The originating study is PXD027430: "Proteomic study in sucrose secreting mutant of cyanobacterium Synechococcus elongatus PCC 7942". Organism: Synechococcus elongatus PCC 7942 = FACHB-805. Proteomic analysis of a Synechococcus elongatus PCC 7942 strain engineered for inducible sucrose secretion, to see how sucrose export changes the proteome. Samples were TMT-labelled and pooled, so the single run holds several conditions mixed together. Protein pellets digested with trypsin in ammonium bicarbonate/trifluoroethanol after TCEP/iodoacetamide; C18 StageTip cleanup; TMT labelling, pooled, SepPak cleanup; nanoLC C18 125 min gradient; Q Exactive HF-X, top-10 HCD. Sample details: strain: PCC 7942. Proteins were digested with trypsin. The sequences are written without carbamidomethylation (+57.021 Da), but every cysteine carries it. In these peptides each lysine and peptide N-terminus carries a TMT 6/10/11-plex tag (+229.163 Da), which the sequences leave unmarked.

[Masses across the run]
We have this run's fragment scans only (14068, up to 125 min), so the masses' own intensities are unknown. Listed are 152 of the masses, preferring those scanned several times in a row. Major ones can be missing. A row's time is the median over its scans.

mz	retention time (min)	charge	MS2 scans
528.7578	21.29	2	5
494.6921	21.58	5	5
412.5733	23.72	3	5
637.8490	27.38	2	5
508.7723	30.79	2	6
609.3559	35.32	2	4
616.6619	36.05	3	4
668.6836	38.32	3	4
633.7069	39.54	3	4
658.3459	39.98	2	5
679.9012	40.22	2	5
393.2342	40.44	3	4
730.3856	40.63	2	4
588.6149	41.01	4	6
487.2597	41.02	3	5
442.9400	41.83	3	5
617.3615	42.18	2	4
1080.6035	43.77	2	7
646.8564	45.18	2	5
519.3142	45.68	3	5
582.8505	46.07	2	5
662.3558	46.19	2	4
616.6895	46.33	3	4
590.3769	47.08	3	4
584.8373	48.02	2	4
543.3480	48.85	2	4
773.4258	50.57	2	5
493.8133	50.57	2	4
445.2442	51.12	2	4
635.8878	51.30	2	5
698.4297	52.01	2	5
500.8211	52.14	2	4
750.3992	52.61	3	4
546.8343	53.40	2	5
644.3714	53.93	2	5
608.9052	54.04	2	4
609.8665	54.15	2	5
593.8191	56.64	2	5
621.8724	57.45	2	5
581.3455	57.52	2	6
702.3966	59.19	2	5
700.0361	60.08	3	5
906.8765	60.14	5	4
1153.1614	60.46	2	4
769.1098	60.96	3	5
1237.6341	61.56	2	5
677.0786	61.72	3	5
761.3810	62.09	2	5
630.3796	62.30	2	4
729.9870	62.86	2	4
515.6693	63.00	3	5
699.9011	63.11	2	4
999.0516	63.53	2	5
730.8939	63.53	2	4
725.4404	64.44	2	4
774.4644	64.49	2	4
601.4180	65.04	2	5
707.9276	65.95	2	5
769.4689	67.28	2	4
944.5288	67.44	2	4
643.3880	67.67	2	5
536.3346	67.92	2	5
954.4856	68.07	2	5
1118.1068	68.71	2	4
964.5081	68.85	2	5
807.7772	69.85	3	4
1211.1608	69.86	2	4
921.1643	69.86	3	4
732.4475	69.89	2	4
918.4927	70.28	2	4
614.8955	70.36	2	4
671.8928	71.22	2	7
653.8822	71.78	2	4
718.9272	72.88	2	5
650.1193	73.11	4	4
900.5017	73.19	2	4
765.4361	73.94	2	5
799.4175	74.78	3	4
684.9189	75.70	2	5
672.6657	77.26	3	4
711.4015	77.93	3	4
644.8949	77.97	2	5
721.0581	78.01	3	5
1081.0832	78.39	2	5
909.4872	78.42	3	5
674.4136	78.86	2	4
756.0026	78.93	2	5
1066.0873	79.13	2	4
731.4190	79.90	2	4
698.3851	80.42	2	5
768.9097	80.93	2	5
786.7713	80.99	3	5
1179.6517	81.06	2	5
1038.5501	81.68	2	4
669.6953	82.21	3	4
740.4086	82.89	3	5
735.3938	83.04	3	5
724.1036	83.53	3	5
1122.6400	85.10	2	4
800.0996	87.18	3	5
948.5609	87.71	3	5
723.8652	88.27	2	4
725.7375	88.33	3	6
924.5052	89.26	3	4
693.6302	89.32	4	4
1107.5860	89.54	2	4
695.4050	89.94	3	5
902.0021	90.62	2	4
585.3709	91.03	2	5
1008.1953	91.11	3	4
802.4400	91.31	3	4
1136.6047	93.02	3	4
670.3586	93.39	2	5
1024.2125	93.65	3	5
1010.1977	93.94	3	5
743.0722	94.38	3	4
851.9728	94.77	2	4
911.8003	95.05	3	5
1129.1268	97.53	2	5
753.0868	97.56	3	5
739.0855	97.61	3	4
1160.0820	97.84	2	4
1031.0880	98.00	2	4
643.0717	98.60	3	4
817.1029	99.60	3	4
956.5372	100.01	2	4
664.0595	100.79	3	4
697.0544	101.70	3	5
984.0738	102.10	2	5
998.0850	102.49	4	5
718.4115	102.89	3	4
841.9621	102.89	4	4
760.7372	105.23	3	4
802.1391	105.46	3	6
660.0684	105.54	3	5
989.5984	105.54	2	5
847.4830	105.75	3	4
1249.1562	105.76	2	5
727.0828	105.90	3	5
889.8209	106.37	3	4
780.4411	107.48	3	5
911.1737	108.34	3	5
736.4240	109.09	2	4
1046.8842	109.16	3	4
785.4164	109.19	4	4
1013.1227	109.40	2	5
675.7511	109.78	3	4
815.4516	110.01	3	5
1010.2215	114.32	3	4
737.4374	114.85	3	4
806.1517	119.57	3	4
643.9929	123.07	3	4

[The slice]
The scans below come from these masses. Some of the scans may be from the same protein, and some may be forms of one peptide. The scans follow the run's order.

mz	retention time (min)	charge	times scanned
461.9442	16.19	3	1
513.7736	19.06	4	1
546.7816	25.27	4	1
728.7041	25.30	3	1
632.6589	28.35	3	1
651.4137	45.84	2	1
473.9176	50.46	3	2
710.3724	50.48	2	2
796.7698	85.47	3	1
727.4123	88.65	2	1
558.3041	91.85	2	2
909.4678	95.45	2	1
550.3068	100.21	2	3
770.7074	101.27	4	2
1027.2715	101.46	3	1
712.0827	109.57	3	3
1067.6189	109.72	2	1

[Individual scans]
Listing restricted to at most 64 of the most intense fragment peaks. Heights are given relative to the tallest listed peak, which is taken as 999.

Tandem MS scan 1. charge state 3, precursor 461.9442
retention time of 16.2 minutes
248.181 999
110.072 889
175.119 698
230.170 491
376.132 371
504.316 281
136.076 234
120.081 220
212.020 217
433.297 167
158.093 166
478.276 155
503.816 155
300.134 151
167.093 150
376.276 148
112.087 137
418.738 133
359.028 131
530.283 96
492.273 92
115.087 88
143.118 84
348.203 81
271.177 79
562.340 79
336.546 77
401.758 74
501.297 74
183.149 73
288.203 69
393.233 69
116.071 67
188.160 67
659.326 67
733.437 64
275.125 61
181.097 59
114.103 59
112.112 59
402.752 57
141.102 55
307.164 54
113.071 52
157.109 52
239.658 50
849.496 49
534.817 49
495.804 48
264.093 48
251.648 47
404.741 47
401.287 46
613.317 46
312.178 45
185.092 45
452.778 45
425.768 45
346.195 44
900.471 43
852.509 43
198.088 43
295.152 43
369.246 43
Likeliest peptide: RHQGQFILR - confident, 99%
Annotation: 110.072 = immonium H, 175.119 = y1, 230.170 = intact tag, 120.081 = immonium F, 158.093 = y1-NH3, 112.087 = immonium R-NH3, 418.738 = b5^2, 492.273 = b6^2, 271.177 = y2-NH3, 288.203 = y2, 733.437 = y6, 157.109 = y1-H2O, 401.287 = y3, 346.195 = b4-NH3^2

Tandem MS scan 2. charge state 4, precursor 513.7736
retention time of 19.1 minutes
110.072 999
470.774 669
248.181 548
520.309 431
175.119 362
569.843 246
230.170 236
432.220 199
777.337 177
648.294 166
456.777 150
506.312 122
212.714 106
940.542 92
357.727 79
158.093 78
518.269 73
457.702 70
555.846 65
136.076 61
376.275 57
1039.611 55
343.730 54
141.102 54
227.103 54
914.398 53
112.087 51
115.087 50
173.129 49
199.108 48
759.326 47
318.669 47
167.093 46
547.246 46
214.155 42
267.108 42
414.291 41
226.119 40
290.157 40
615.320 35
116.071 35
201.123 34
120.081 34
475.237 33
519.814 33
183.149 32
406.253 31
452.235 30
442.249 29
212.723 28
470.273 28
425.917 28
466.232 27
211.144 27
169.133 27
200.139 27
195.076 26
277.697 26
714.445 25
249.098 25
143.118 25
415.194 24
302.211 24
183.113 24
Likeliest peptide: RLSQPEVVHETDQER - confident, 99%
Annotation: 110.072 = immonium H, 470.774 = b6^2, 520.309 = b7^2, 175.119 = y1, 569.843 = b8^2, 230.170 = intact tag, 432.220 = y3, 777.337 = y6, 648.294 = y5, 940.542 = b6, 357.727 = b4^2, 158.093 = y1-NH3, 457.702 = y7^2, 1039.611 = b7, 227.103 = int PE, 914.398 = y7, 112.087 = immonium R-NH3, 173.129 = int LS-CO, 199.108 = int PE-CO, 759.326 = y6-H2O, 547.246 = y4, 267.108 = int HE, 226.119 = int QP, 201.123 = int LS, 406.253 = b5^2, 425.917 = b9^3, 714.445 = b4, 249.098 = int HE-H2O, 415.194 = y3-NH3, 183.113 = int LS-H2O

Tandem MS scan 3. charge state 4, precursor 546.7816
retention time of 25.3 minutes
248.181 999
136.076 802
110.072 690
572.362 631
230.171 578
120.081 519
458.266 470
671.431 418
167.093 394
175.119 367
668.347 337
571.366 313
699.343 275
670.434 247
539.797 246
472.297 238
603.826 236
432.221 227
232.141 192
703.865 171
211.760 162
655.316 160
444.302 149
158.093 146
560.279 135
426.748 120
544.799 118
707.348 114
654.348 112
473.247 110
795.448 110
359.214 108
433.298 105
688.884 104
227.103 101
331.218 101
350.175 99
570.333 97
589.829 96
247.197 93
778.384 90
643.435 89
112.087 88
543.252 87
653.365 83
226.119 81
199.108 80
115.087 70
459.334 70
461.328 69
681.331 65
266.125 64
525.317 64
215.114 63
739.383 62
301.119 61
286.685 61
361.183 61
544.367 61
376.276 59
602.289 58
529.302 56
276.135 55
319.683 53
Likeliest peptide: HRDLTPEQEAAFQAEGR - confident, 99%
Annotation: 110.072 = immonium H, 230.171 = intact tag, 120.081 = immonium F, 175.119 = y1, 668.347 = b9^2, 539.797 = b7^2, 603.826 = b8^2, 432.221 = y4, 232.141 = y2, 703.865 = b10^2, 158.093 = y1-NH3, 560.279 = y5, 426.748 = b5^2, 707.348 = y6, 778.384 = y7, 112.087 = immonium R-NH3, 543.252 = y5-NH3, 215.114 = y2-NH3, 739.383 = b11^2, 361.183 = y3, 319.683 = b3^2

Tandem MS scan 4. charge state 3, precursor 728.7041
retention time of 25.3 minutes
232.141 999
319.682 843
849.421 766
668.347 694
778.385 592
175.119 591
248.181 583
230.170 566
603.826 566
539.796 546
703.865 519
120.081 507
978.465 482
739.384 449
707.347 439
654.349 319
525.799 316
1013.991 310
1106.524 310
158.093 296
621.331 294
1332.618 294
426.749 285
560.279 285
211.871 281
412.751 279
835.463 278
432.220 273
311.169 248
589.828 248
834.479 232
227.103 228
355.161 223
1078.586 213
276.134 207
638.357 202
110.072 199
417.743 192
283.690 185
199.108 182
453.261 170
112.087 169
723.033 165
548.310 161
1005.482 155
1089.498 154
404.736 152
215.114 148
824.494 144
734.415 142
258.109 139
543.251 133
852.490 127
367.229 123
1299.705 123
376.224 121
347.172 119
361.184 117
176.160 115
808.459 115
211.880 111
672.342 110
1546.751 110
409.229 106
The same neutral mass as scan 3, at another charge and at about the same time. Recurring here: that scan's b11^2, y1, y2, y3, y4, y5, y6 and y7.
Likeliest peptide: HRDLTPEQEAAFQAEGR - confident, 99%
Annotation: 232.141 = y2, 319.682 = b3^2, 849.421 = y8, 668.347 = b9^2, 778.385 = y7, 175.119 = y1, 230.170 = intact tag, 603.826 = b8^2, 539.796 = b7^2, 703.865 = b10^2, 120.081 = immonium F, 978.465 = y9, 739.384 = b11^2, 707.347 = y6, 1106.524 = y10, 158.093 = y1-NH3, 621.331 = b3-NH3, 1332.618 = y12, 426.749 = b5^2, 560.279 = y5, 835.463 = b5-NH3, 432.220 = y4, 311.169 = b3-NH3^2, 834.479 = b5-H2O, 227.103 = int PE, 355.161 = int PEQ, 1078.586 = b7, 276.134 = int FQ, 638.357 = b3, 110.072 = immonium H, 417.743 = b5-H2O^2, 199.108 = int TP, 112.087 = immonium R-NH3, 723.033 = parent-NH3^3, 1089.498 = y10-NH3, 215.114 = y2-NH3, 824.494 = a5, 734.415 = b4-NH3, 258.109 = int EQ, 543.251 = y5-NH3, 852.490 = b5, 367.229 = b1, 376.224 = b4^2, 347.172 = int AFQ, 361.184 = y3, 1546.751 = y14

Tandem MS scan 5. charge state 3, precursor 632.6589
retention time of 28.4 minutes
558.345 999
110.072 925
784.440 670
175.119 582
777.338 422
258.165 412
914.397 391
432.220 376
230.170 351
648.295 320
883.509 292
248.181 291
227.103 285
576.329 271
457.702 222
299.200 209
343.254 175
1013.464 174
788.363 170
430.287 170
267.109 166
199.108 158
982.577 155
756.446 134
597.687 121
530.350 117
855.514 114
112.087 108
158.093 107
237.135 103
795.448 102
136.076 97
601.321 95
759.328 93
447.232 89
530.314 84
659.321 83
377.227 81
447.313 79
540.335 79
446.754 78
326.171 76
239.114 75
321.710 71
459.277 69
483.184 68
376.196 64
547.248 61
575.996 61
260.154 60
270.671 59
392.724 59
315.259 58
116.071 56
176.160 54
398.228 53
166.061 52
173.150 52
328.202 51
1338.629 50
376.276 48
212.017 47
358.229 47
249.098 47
Against scan 2, the neutral mass is about 156.11 Da lighter. Recurring here: scan 2's y1, y3, y4, y5, y6, y7 and y7^2. Shifted by that mass: that scan's b4 to 558.345 (b3 here), b6 to 784.440 (b5 here), b7 to 883.509 (b6 here).
Likeliest peptide: LSQPEVVHETDQER - confident, 99%
Annotation: 558.345 = b3, 110.072 = immonium H, 784.440 = b5, 175.119 = y1, 777.338 = y6, 914.397 = y7, 432.220 = y3, 230.170 = intact tag, 648.295 = y5, 883.509 = b6, 227.103 = int PE, 457.702 = y7^2, 343.254 = b1, 1013.464 = y8, 430.287 = b2, 267.109 = int HE, 199.108 = int PE-CO, 982.577 = b7, 756.446 = a5, 530.350 = a3, 855.514 = a6, 112.087 = immonium R-NH3, 158.093 = y1-NH3, 237.135 = int VH, 759.328 = y6-H2O, 540.335 = b3-H2O, 326.171 = int PEV, 239.114 = int HE-CO, 483.184 = int HETD, 547.248 = y4, 315.259 = a1, 1338.629 = y11, 249.098 = int HE-H2O

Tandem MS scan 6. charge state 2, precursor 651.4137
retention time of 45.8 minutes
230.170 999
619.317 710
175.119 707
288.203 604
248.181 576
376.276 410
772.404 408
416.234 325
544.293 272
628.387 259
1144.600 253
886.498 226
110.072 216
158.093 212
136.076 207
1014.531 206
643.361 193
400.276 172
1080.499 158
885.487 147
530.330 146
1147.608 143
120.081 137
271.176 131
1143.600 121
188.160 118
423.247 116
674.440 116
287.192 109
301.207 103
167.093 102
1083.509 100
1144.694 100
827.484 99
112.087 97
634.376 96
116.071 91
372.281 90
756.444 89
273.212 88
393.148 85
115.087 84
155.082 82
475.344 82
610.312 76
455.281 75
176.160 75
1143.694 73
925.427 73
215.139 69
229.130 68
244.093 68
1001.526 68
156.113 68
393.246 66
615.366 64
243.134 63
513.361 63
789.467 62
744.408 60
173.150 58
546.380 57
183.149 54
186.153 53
Likeliest peptide: GLIDQAVK - fairly confident, 90%
Annotation: 230.170 = intact tag, 376.276 = y1, 628.387 = b4, 400.276 = b2, 674.440 = y4, 287.192 = b1, 827.484 = b6, 372.281 = a2, 756.444 = b5, 475.344 = y2, 513.361 = b3, 789.467 = y5, 546.380 = y3
Probably co-isolated: ADQVELEIR/2 at m/z 651.37, with 175.119 = y1, 288.203 = y2, 416.234 = b2, 530.330 = y4, 544.293 = b3, 643.361 = b4, 772.404 = b5, 885.487 = b6, 886.498 = y7, 1001.526 = y8, 1014.531 = b7

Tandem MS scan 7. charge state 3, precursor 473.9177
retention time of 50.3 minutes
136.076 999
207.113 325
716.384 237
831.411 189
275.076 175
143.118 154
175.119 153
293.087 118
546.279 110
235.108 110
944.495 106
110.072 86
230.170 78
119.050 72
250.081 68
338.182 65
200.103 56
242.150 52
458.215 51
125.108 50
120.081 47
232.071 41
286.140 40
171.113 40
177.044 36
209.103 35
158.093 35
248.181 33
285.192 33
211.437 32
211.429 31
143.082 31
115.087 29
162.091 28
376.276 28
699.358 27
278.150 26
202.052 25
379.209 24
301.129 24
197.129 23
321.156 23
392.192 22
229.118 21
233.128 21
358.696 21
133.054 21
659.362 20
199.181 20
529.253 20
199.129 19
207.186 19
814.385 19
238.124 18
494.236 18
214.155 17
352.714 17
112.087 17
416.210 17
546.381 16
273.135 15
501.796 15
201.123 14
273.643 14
Likeliest peptide: GSDLGGDMVIAR - fairly confident, 90%
Annotation: 716.384 = b6, 831.411 = b7, 175.119 = y1, 230.170 = intact tag, 158.093 = y1-NH3, 659.362 = b5, 112.087 = immonium R-NH3

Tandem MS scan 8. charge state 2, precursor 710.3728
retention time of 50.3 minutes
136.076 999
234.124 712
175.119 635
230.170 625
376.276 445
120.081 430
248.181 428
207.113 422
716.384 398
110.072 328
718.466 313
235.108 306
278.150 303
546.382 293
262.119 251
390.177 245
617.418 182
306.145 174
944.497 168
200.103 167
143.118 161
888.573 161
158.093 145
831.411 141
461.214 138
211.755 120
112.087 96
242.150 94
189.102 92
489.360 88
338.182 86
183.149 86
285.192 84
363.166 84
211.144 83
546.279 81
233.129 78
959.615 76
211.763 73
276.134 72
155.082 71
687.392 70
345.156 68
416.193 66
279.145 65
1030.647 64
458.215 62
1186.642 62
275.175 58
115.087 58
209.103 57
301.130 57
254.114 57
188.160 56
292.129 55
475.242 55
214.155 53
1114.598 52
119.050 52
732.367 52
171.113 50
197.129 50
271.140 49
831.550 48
The same neutral mass as scan 7, at another charge and at about the same time. Recurring here: that scan's b6, b7 and y1.
Likeliest peptide: GSDLGGDMVIAR - fairly confident, 85%; else another sequence or form - doubtful, 15%
Annotation: 175.119 = y1, 230.170 = intact tag, 716.384 = b6, 158.093 = y1-NH3, 831.411 = b7, 112.087 = immonium R-NH3

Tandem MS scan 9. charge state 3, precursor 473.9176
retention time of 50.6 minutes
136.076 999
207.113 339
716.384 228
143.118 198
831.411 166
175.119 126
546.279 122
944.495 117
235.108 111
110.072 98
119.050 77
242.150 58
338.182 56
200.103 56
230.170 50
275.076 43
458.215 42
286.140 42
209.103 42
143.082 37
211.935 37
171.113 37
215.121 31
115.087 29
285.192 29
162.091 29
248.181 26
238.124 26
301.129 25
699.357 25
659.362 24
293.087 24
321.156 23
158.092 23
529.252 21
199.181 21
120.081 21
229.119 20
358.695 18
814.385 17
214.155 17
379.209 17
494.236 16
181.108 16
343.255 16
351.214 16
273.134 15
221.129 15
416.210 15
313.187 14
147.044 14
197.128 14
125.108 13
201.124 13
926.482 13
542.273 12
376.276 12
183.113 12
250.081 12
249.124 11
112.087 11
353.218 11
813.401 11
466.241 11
Same neutral mass as scan 8, in a different charge state and at about the same time. Shared peaks include scan 8's b6, b7 and y1.
Likeliest peptide: GSDLGGDMVIAR - fairly confident, 90%
Annotation: 716.384 = b6, 831.411 = b7, 175.119 = y1, 230.170 = intact tag, 659.362 = b5, 158.092 = y1-NH3, 112.087 = immonium R-NH3, 813.401 = b7-H2O

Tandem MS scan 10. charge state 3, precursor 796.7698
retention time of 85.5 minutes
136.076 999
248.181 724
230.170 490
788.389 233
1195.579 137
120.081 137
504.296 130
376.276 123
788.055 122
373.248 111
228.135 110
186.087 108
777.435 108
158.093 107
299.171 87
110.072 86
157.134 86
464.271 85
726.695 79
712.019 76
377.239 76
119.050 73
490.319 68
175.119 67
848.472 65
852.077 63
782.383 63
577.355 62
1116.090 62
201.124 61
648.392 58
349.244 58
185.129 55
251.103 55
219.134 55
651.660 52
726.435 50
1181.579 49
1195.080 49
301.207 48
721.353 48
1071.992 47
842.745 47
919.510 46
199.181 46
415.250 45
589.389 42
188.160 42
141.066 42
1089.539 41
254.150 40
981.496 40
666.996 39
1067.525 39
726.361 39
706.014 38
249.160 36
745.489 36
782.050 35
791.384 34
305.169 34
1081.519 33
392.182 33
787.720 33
Likeliest peptide: FSLAEAATVFDFDRVNK - confident, 99%
Annotation: 230.170 = intact tag, 120.081 = immonium F, 504.296 = y6^2, 376.276 = y1, 373.248 = y4^2, 777.435 = b5, 464.271 = b2, 377.239 = b1, 490.319 = y2, 848.472 = b6, 577.355 = b3, 648.392 = b4, 349.244 = a1, 919.510 = b7, 589.389 = y3, 745.489 = y4

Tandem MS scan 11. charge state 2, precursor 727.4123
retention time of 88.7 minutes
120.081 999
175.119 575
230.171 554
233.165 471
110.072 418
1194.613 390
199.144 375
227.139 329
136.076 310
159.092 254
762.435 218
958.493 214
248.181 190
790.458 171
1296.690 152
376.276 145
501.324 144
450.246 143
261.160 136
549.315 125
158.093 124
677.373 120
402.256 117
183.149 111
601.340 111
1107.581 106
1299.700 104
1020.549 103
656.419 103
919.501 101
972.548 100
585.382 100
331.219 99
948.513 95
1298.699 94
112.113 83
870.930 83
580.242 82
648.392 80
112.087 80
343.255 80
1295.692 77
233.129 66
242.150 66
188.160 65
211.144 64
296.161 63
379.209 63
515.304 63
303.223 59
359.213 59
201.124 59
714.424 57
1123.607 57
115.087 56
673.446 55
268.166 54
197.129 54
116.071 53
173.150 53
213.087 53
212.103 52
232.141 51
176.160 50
Likeliest peptide: TAVFNWLFAR - confident, 99%
Annotation: 120.081 = immonium F, 175.119 = y1, 230.171 = intact tag, 159.092 = immonium W, 762.435 = b5, 501.324 = b3, 158.093 = y1-NH3, 402.256 = b2, 331.219 = b1, 948.513 = b6, 648.392 = b4, 112.087 = immonium R-NH3, 303.223 = a1, 1123.607 = y9

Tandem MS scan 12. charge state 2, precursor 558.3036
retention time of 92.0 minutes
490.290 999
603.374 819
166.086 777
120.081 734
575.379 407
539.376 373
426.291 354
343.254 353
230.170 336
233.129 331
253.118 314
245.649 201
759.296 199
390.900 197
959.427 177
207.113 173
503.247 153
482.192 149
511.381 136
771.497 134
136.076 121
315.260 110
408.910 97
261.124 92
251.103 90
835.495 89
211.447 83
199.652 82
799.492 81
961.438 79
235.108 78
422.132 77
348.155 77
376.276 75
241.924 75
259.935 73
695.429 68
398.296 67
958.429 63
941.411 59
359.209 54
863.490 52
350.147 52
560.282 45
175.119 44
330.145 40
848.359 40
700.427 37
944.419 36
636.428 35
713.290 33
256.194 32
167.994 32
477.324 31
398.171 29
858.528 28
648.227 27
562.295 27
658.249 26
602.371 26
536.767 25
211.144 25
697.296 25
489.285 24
Likeliest peptide: LM[Oxidation]LPYSF - confident, 99%
Annotation: 490.290 = b2, 603.374 = b3, 166.086 = y1, 120.081 = immonium F, 575.379 = a3, 539.376 = b3-CH4SO, 426.291 = b2-CH4SO, 343.254 = b1, 230.170 = intact tag, 233.129 = int PY-CO, 253.118 = y2, 136.076 = immonium Y, 315.260 = a1, 261.124 = int PY, 251.103 = int YS, 835.495 = a5, 799.492 = b5-CH4SO, 235.108 = y2-H2O, 348.155 = int PYS, 863.490 = b5, 330.145 = int PYS-H2O, 700.427 = b4, 636.428 = b4-CH4SO, 398.171 = y3-H2O, 211.144 = int LP

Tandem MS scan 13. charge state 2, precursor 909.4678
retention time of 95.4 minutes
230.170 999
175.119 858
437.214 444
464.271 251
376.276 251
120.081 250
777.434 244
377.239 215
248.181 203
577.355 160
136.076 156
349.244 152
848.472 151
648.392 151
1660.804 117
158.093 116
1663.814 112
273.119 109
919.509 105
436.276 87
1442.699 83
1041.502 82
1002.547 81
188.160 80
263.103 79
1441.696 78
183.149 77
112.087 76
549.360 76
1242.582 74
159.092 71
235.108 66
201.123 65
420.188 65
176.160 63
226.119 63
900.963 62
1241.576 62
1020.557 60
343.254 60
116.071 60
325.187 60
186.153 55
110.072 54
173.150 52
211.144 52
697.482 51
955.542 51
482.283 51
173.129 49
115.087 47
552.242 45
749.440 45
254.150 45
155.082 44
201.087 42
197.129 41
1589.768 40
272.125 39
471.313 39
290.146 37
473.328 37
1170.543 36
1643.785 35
Against scan 10, this peptide measures about 570.37 Da lighter. Recurring here: that scan's b1, b2, b3, b4, b5, b6 and b7. Shifted by that mass: that scan's y4 to 175.119 (y1 here).
Likeliest peptide: FSLAEAATVFDFDR - confident, 99%
Annotation: 230.170 = intact tag, 175.119 = y1, 437.214 = y3, 464.271 = b2, 120.081 = immonium F, 777.434 = b5, 377.239 = b1, 577.355 = b3, 349.244 = a1, 848.472 = b6, 648.392 = b4, 158.093 = y1-NH3, 273.119 = y2-NH3, 919.509 = b7, 436.276 = a2, 1442.699 = y13 M+1, 1041.502 = y9, 1002.547 = b8-H2O, 263.103 = int FD, 1441.696 = y13, 112.087 = immonium R-NH3, 549.360 = a3, 1242.582 = y11 M+1, 235.108 = int FD-CO, 201.123 = int SL, 420.188 = y3-NH3, 900.963 = parent-NH3^2, 1241.576 = y11, 1020.557 = b8, 173.129 = int SL-CO, 552.242 = y4, 749.440 = a5, 201.087 = int AE, 272.125 = int AEA, 290.146 = y2, 1170.543 = y10

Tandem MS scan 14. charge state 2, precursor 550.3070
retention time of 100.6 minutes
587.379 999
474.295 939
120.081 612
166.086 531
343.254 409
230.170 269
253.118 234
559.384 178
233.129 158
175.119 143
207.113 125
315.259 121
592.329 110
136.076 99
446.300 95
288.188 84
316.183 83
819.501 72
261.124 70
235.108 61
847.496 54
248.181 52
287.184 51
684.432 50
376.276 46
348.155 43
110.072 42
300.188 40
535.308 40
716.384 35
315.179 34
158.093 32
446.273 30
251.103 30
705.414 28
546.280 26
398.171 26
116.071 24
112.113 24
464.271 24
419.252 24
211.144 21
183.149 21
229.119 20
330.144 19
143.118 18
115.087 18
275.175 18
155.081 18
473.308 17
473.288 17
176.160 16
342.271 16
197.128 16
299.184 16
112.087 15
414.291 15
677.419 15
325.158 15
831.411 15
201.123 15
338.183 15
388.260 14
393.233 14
Against scan 12, this peptide measures about 15.99 Da lighter. The peaks in common include that scan's b1, y1 and y2. Moved by the same mass: scan 12's b2 to 474.295, b3 to 587.379, b4 to 684.432, b5 to 847.496.
Likeliest peptide: LMLPYSF - confident, 99%
Annotation: 587.379 = b3, 474.295 = b2, 120.081 = immonium F, 166.086 = y1, 343.254 = b1, 230.170 = intact tag, 253.118 = y2, 559.384 = a3, 233.129 = int PY-CO, 315.259 = a1, 136.076 = immonium Y, 446.300 = a2, 819.501 = a5, 261.124 = int PY, 235.108 = y2-H2O, 847.496 = b5, 684.432 = b4, 348.155 = int PYS, 251.103 = int YS, 398.171 = y3-H2O, 211.144 = int LP, 183.149 = int LP-CO, 330.144 = int PYS-H2O

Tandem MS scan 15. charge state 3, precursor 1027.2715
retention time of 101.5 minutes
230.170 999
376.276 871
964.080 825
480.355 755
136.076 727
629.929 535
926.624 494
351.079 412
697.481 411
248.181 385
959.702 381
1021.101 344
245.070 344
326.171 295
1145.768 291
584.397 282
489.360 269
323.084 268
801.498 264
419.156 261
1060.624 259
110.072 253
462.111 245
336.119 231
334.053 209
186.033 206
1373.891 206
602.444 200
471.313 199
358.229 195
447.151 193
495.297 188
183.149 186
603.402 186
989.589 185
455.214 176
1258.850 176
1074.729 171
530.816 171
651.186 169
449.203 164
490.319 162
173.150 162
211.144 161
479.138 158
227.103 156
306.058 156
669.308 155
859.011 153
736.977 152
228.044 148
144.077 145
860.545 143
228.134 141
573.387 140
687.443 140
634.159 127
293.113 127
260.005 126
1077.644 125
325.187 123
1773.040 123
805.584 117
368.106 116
Likeliest peptide: QILLYEALGAAVPEFAHTPLILNK - fairly confident, 90%
Annotation: 230.170 = intact tag, 376.276 = y1, 136.076 = immonium Y, 926.624 = y6, 697.481 = b4, 326.171 = int VPE, 584.397 = b3, 1060.624 = b7, 110.072 = immonium H, 471.313 = b2, 358.229 = b1, 603.402 = y3, 989.589 = b6, 490.319 = y2, 860.545 = b5

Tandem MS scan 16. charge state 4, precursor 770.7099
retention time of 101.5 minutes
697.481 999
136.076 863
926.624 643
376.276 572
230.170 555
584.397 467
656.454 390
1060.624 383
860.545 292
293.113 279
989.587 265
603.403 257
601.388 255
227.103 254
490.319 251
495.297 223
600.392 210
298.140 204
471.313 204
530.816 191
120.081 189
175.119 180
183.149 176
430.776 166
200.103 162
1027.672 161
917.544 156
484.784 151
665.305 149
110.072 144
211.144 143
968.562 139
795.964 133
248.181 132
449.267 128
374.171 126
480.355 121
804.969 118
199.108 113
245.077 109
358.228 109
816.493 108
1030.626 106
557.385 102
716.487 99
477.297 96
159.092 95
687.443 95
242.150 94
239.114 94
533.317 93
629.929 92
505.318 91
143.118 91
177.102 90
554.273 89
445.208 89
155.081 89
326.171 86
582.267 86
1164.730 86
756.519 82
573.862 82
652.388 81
Same neutral mass as scan 15, in a different charge state and at about the same time. Recurring here: scan 15's b4, b5, b6, b7, y1, y2, y3 and y6.
Likeliest peptide: QILLYEALGAAVPEFAHTPLILNK - fairly confident, 90%
Annotation: 697.481 = b4, 136.076 = immonium Y, 926.624 = y6, 376.276 = y1, 230.170 = intact tag, 584.397 = b3, 1060.624 = b7, 860.545 = b5, 293.113 = int YE, 989.587 = b6, 603.403 = y3, 227.103 = int PE, 490.319 = y2, 471.313 = b2, 120.081 = immonium F, 183.149 = int PL-CO, 200.103 = int GAA, 1027.672 = y7, 110.072 = immonium H, 211.144 = int PL, 795.964 = y12-H2O^2, 374.171 = int PEF, 804.969 = y12^2, 199.108 = int TP, 358.228 = b1, 716.487 = y4, 242.150 = int ALG, 239.114 = int HT, 445.208 = int PEFA, 326.171 = int VPE, 582.267 = int PEFAH, 1164.730 = y8, 573.862 = y8-H2O^2

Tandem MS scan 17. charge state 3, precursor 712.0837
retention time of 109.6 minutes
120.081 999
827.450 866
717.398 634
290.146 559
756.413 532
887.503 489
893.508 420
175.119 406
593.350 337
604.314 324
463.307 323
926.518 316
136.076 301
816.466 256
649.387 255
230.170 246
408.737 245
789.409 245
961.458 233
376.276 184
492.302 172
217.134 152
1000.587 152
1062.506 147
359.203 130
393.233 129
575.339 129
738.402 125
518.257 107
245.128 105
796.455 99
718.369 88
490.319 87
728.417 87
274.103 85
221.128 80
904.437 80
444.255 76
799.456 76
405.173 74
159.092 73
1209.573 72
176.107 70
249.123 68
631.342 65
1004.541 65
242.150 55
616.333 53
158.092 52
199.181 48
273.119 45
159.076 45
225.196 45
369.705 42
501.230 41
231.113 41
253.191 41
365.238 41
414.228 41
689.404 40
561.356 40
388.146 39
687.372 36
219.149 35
Likeliest peptide: SASELVALLQPFWSK - confident, 99%
Annotation: 120.081 = immonium F, 717.398 = b5, 887.503 = b7, 893.508 = y5, 604.314 = b4, 463.307 = y2, 816.466 = b6, 649.387 = y3, 230.170 = intact tag, 376.276 = y1, 1000.587 = b8, 796.455 = y4, 159.092 = immonium W, 1004.541 = y6-NH3, 689.404 = a5
Probably co-isolated: YVTYAVFTGDASILDDR/3 at m/z 712.37, with 175.119 = y1, 290.146 = y2, 405.173 = y3, 492.302 = b2, 518.257 = y4, 593.350 = b3, 631.342 = y5, 718.369 = y6, 756.413 = b4, 789.409 = y7, 827.450 = b5, 904.437 = y8, 926.518 = b6, 961.458 = y9, 1062.506 = y10, 1209.573 = y11

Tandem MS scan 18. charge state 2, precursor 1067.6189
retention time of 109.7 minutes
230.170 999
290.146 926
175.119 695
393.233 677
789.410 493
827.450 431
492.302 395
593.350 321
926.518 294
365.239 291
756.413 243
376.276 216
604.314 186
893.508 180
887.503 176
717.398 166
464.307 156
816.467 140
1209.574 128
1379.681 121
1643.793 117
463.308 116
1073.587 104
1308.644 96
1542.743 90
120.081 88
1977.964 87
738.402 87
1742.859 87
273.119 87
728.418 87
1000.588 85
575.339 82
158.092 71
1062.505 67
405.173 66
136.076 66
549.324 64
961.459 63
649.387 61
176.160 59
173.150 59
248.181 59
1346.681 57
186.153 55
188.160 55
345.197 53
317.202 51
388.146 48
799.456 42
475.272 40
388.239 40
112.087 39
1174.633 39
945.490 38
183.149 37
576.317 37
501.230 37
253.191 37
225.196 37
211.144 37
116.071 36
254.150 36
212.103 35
Same neutral mass as scan 17, at another charge and at about the same time. Recurring here: scan 17's b5, b6, b7, b8, y1, y2, y3 and y5.
Likeliest peptide: SASELVALLQPFWSK - confident, 99%
Annotation: 230.170 = intact tag, 376.276 = y1, 604.314 = b4, 893.508 = y5, 887.503 = b7, 717.398 = b5, 816.467 = b6, 463.308 = y2, 120.081 = immonium F, 1000.588 = b8, 649.387 = y3, 317.202 = b1, 475.272 = b3, 388.239 = b2, 576.317 = a4
Probably co-isolated: YVTYAVFTGDASILDDR/2 at m/z 1068.05, with 175.119 = y1, 290.146 = y2, 405.173 = y3, 492.302 = b2, 593.350 = b3, 756.413 = b4, 789.410 = y7, 827.450 = b5, 926.518 = b6, 961.459 = y9, 1062.505 = y10, 1073.587 = b7, 1174.633 = b8, 1209.574 = y11, 1308.644 = y12, 1346.681 = b10, 1379.681 = y13, 1542.743 = y14, 1643.793 = y15, 1742.859 = y16

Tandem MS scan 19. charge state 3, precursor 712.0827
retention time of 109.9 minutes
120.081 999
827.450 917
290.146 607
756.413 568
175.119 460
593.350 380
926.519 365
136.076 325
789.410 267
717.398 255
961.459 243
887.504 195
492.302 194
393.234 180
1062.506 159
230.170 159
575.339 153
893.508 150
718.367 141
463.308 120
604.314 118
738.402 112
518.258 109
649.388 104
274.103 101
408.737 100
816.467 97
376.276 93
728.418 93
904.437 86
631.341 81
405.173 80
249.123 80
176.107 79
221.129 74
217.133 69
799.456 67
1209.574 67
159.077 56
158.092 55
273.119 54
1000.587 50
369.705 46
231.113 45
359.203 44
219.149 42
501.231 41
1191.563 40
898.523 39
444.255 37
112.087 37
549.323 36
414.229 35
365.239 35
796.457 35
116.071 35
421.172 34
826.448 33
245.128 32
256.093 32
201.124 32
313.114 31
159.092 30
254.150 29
Same precursor as scan 17 and at about the same time. Recurring here: scan 17's b6, b7, b8, y1, y2, y3, y4 and y5.
Likeliest peptide: SASELVALLQPFWSK - confident, 99%
Annotation: 120.081 = immonium F, 717.398 = b5, 887.504 = b7, 230.170 = intact tag, 893.508 = y5, 463.308 = y2, 604.314 = b4, 649.388 = y3, 816.467 = b6, 376.276 = y1, 1000.587 = b8, 796.457 = y4, 159.092 = immonium W
Probably co-isolated: YVTYAVFTGDASILDDR/3 at m/z 712.37, with 175.119 = y1, 290.146 = y2, 405.173 = y3, 492.302 = b2, 518.258 = y4, 593.350 = b3, 631.341 = y5, 756.413 = b4, 789.410 = y7, 827.450 = b5, 904.437 = y8, 926.519 = b6, 961.459 = y9, 1062.506 = y10, 1209.574 = y11

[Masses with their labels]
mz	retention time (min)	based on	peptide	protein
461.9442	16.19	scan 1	RHQGQFILR	gltX
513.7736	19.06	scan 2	RLSQPEVVHETDQER	rpmI
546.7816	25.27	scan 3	HRDLTPEQEAAFQAEGR	gltX
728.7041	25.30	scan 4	HRDLTPEQEAAFQAEGR	gltX
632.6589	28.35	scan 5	LSQPEVVHETDQER	rpmI
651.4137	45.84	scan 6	GLIDQAVK	gltX
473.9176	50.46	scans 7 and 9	GSDLGGDMVIAR	gltX
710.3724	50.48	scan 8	GSDLGGDMVIAR	gltX
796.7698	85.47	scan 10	FSLAEAATVFDFDRVNK	gltX
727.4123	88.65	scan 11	TAVFNWLFAR	gltX
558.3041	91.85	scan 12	LM[Oxidation]LPYSF	rpmI
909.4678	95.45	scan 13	FSLAEAATVFDFDR	gltX
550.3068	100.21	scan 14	LMLPYSF	rpmI
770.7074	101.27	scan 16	QILLYEALGAAVPEFAHTPLILNK	gltX
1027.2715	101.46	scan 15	QILLYEALGAAVPEFAHTPLILNK	gltX
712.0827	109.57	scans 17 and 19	SASELVALLQPFWSK	gltX
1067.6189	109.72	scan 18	SASELVALLQPFWSK	gltX

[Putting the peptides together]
- Scans 1, 3, 4, 6, 7, 8, 9, 10, 11, 13, 15, 16, 17, 18 and 19: 9 peptides of Glutamate--tRNA ligase (gltX, Q8L1E5). These scans cover residues 22-40, 125-141, 169-180, 221-244, 290-306, 328-342 and 422-429 of its 481 residues.
- Scans 2, 5, 12 and 14: 3 peptides of Large ribosomal subunit protein bL35 (rpmI, Q31NR1). These scans cover residues 43-57 and 60-66 of its 66 residues.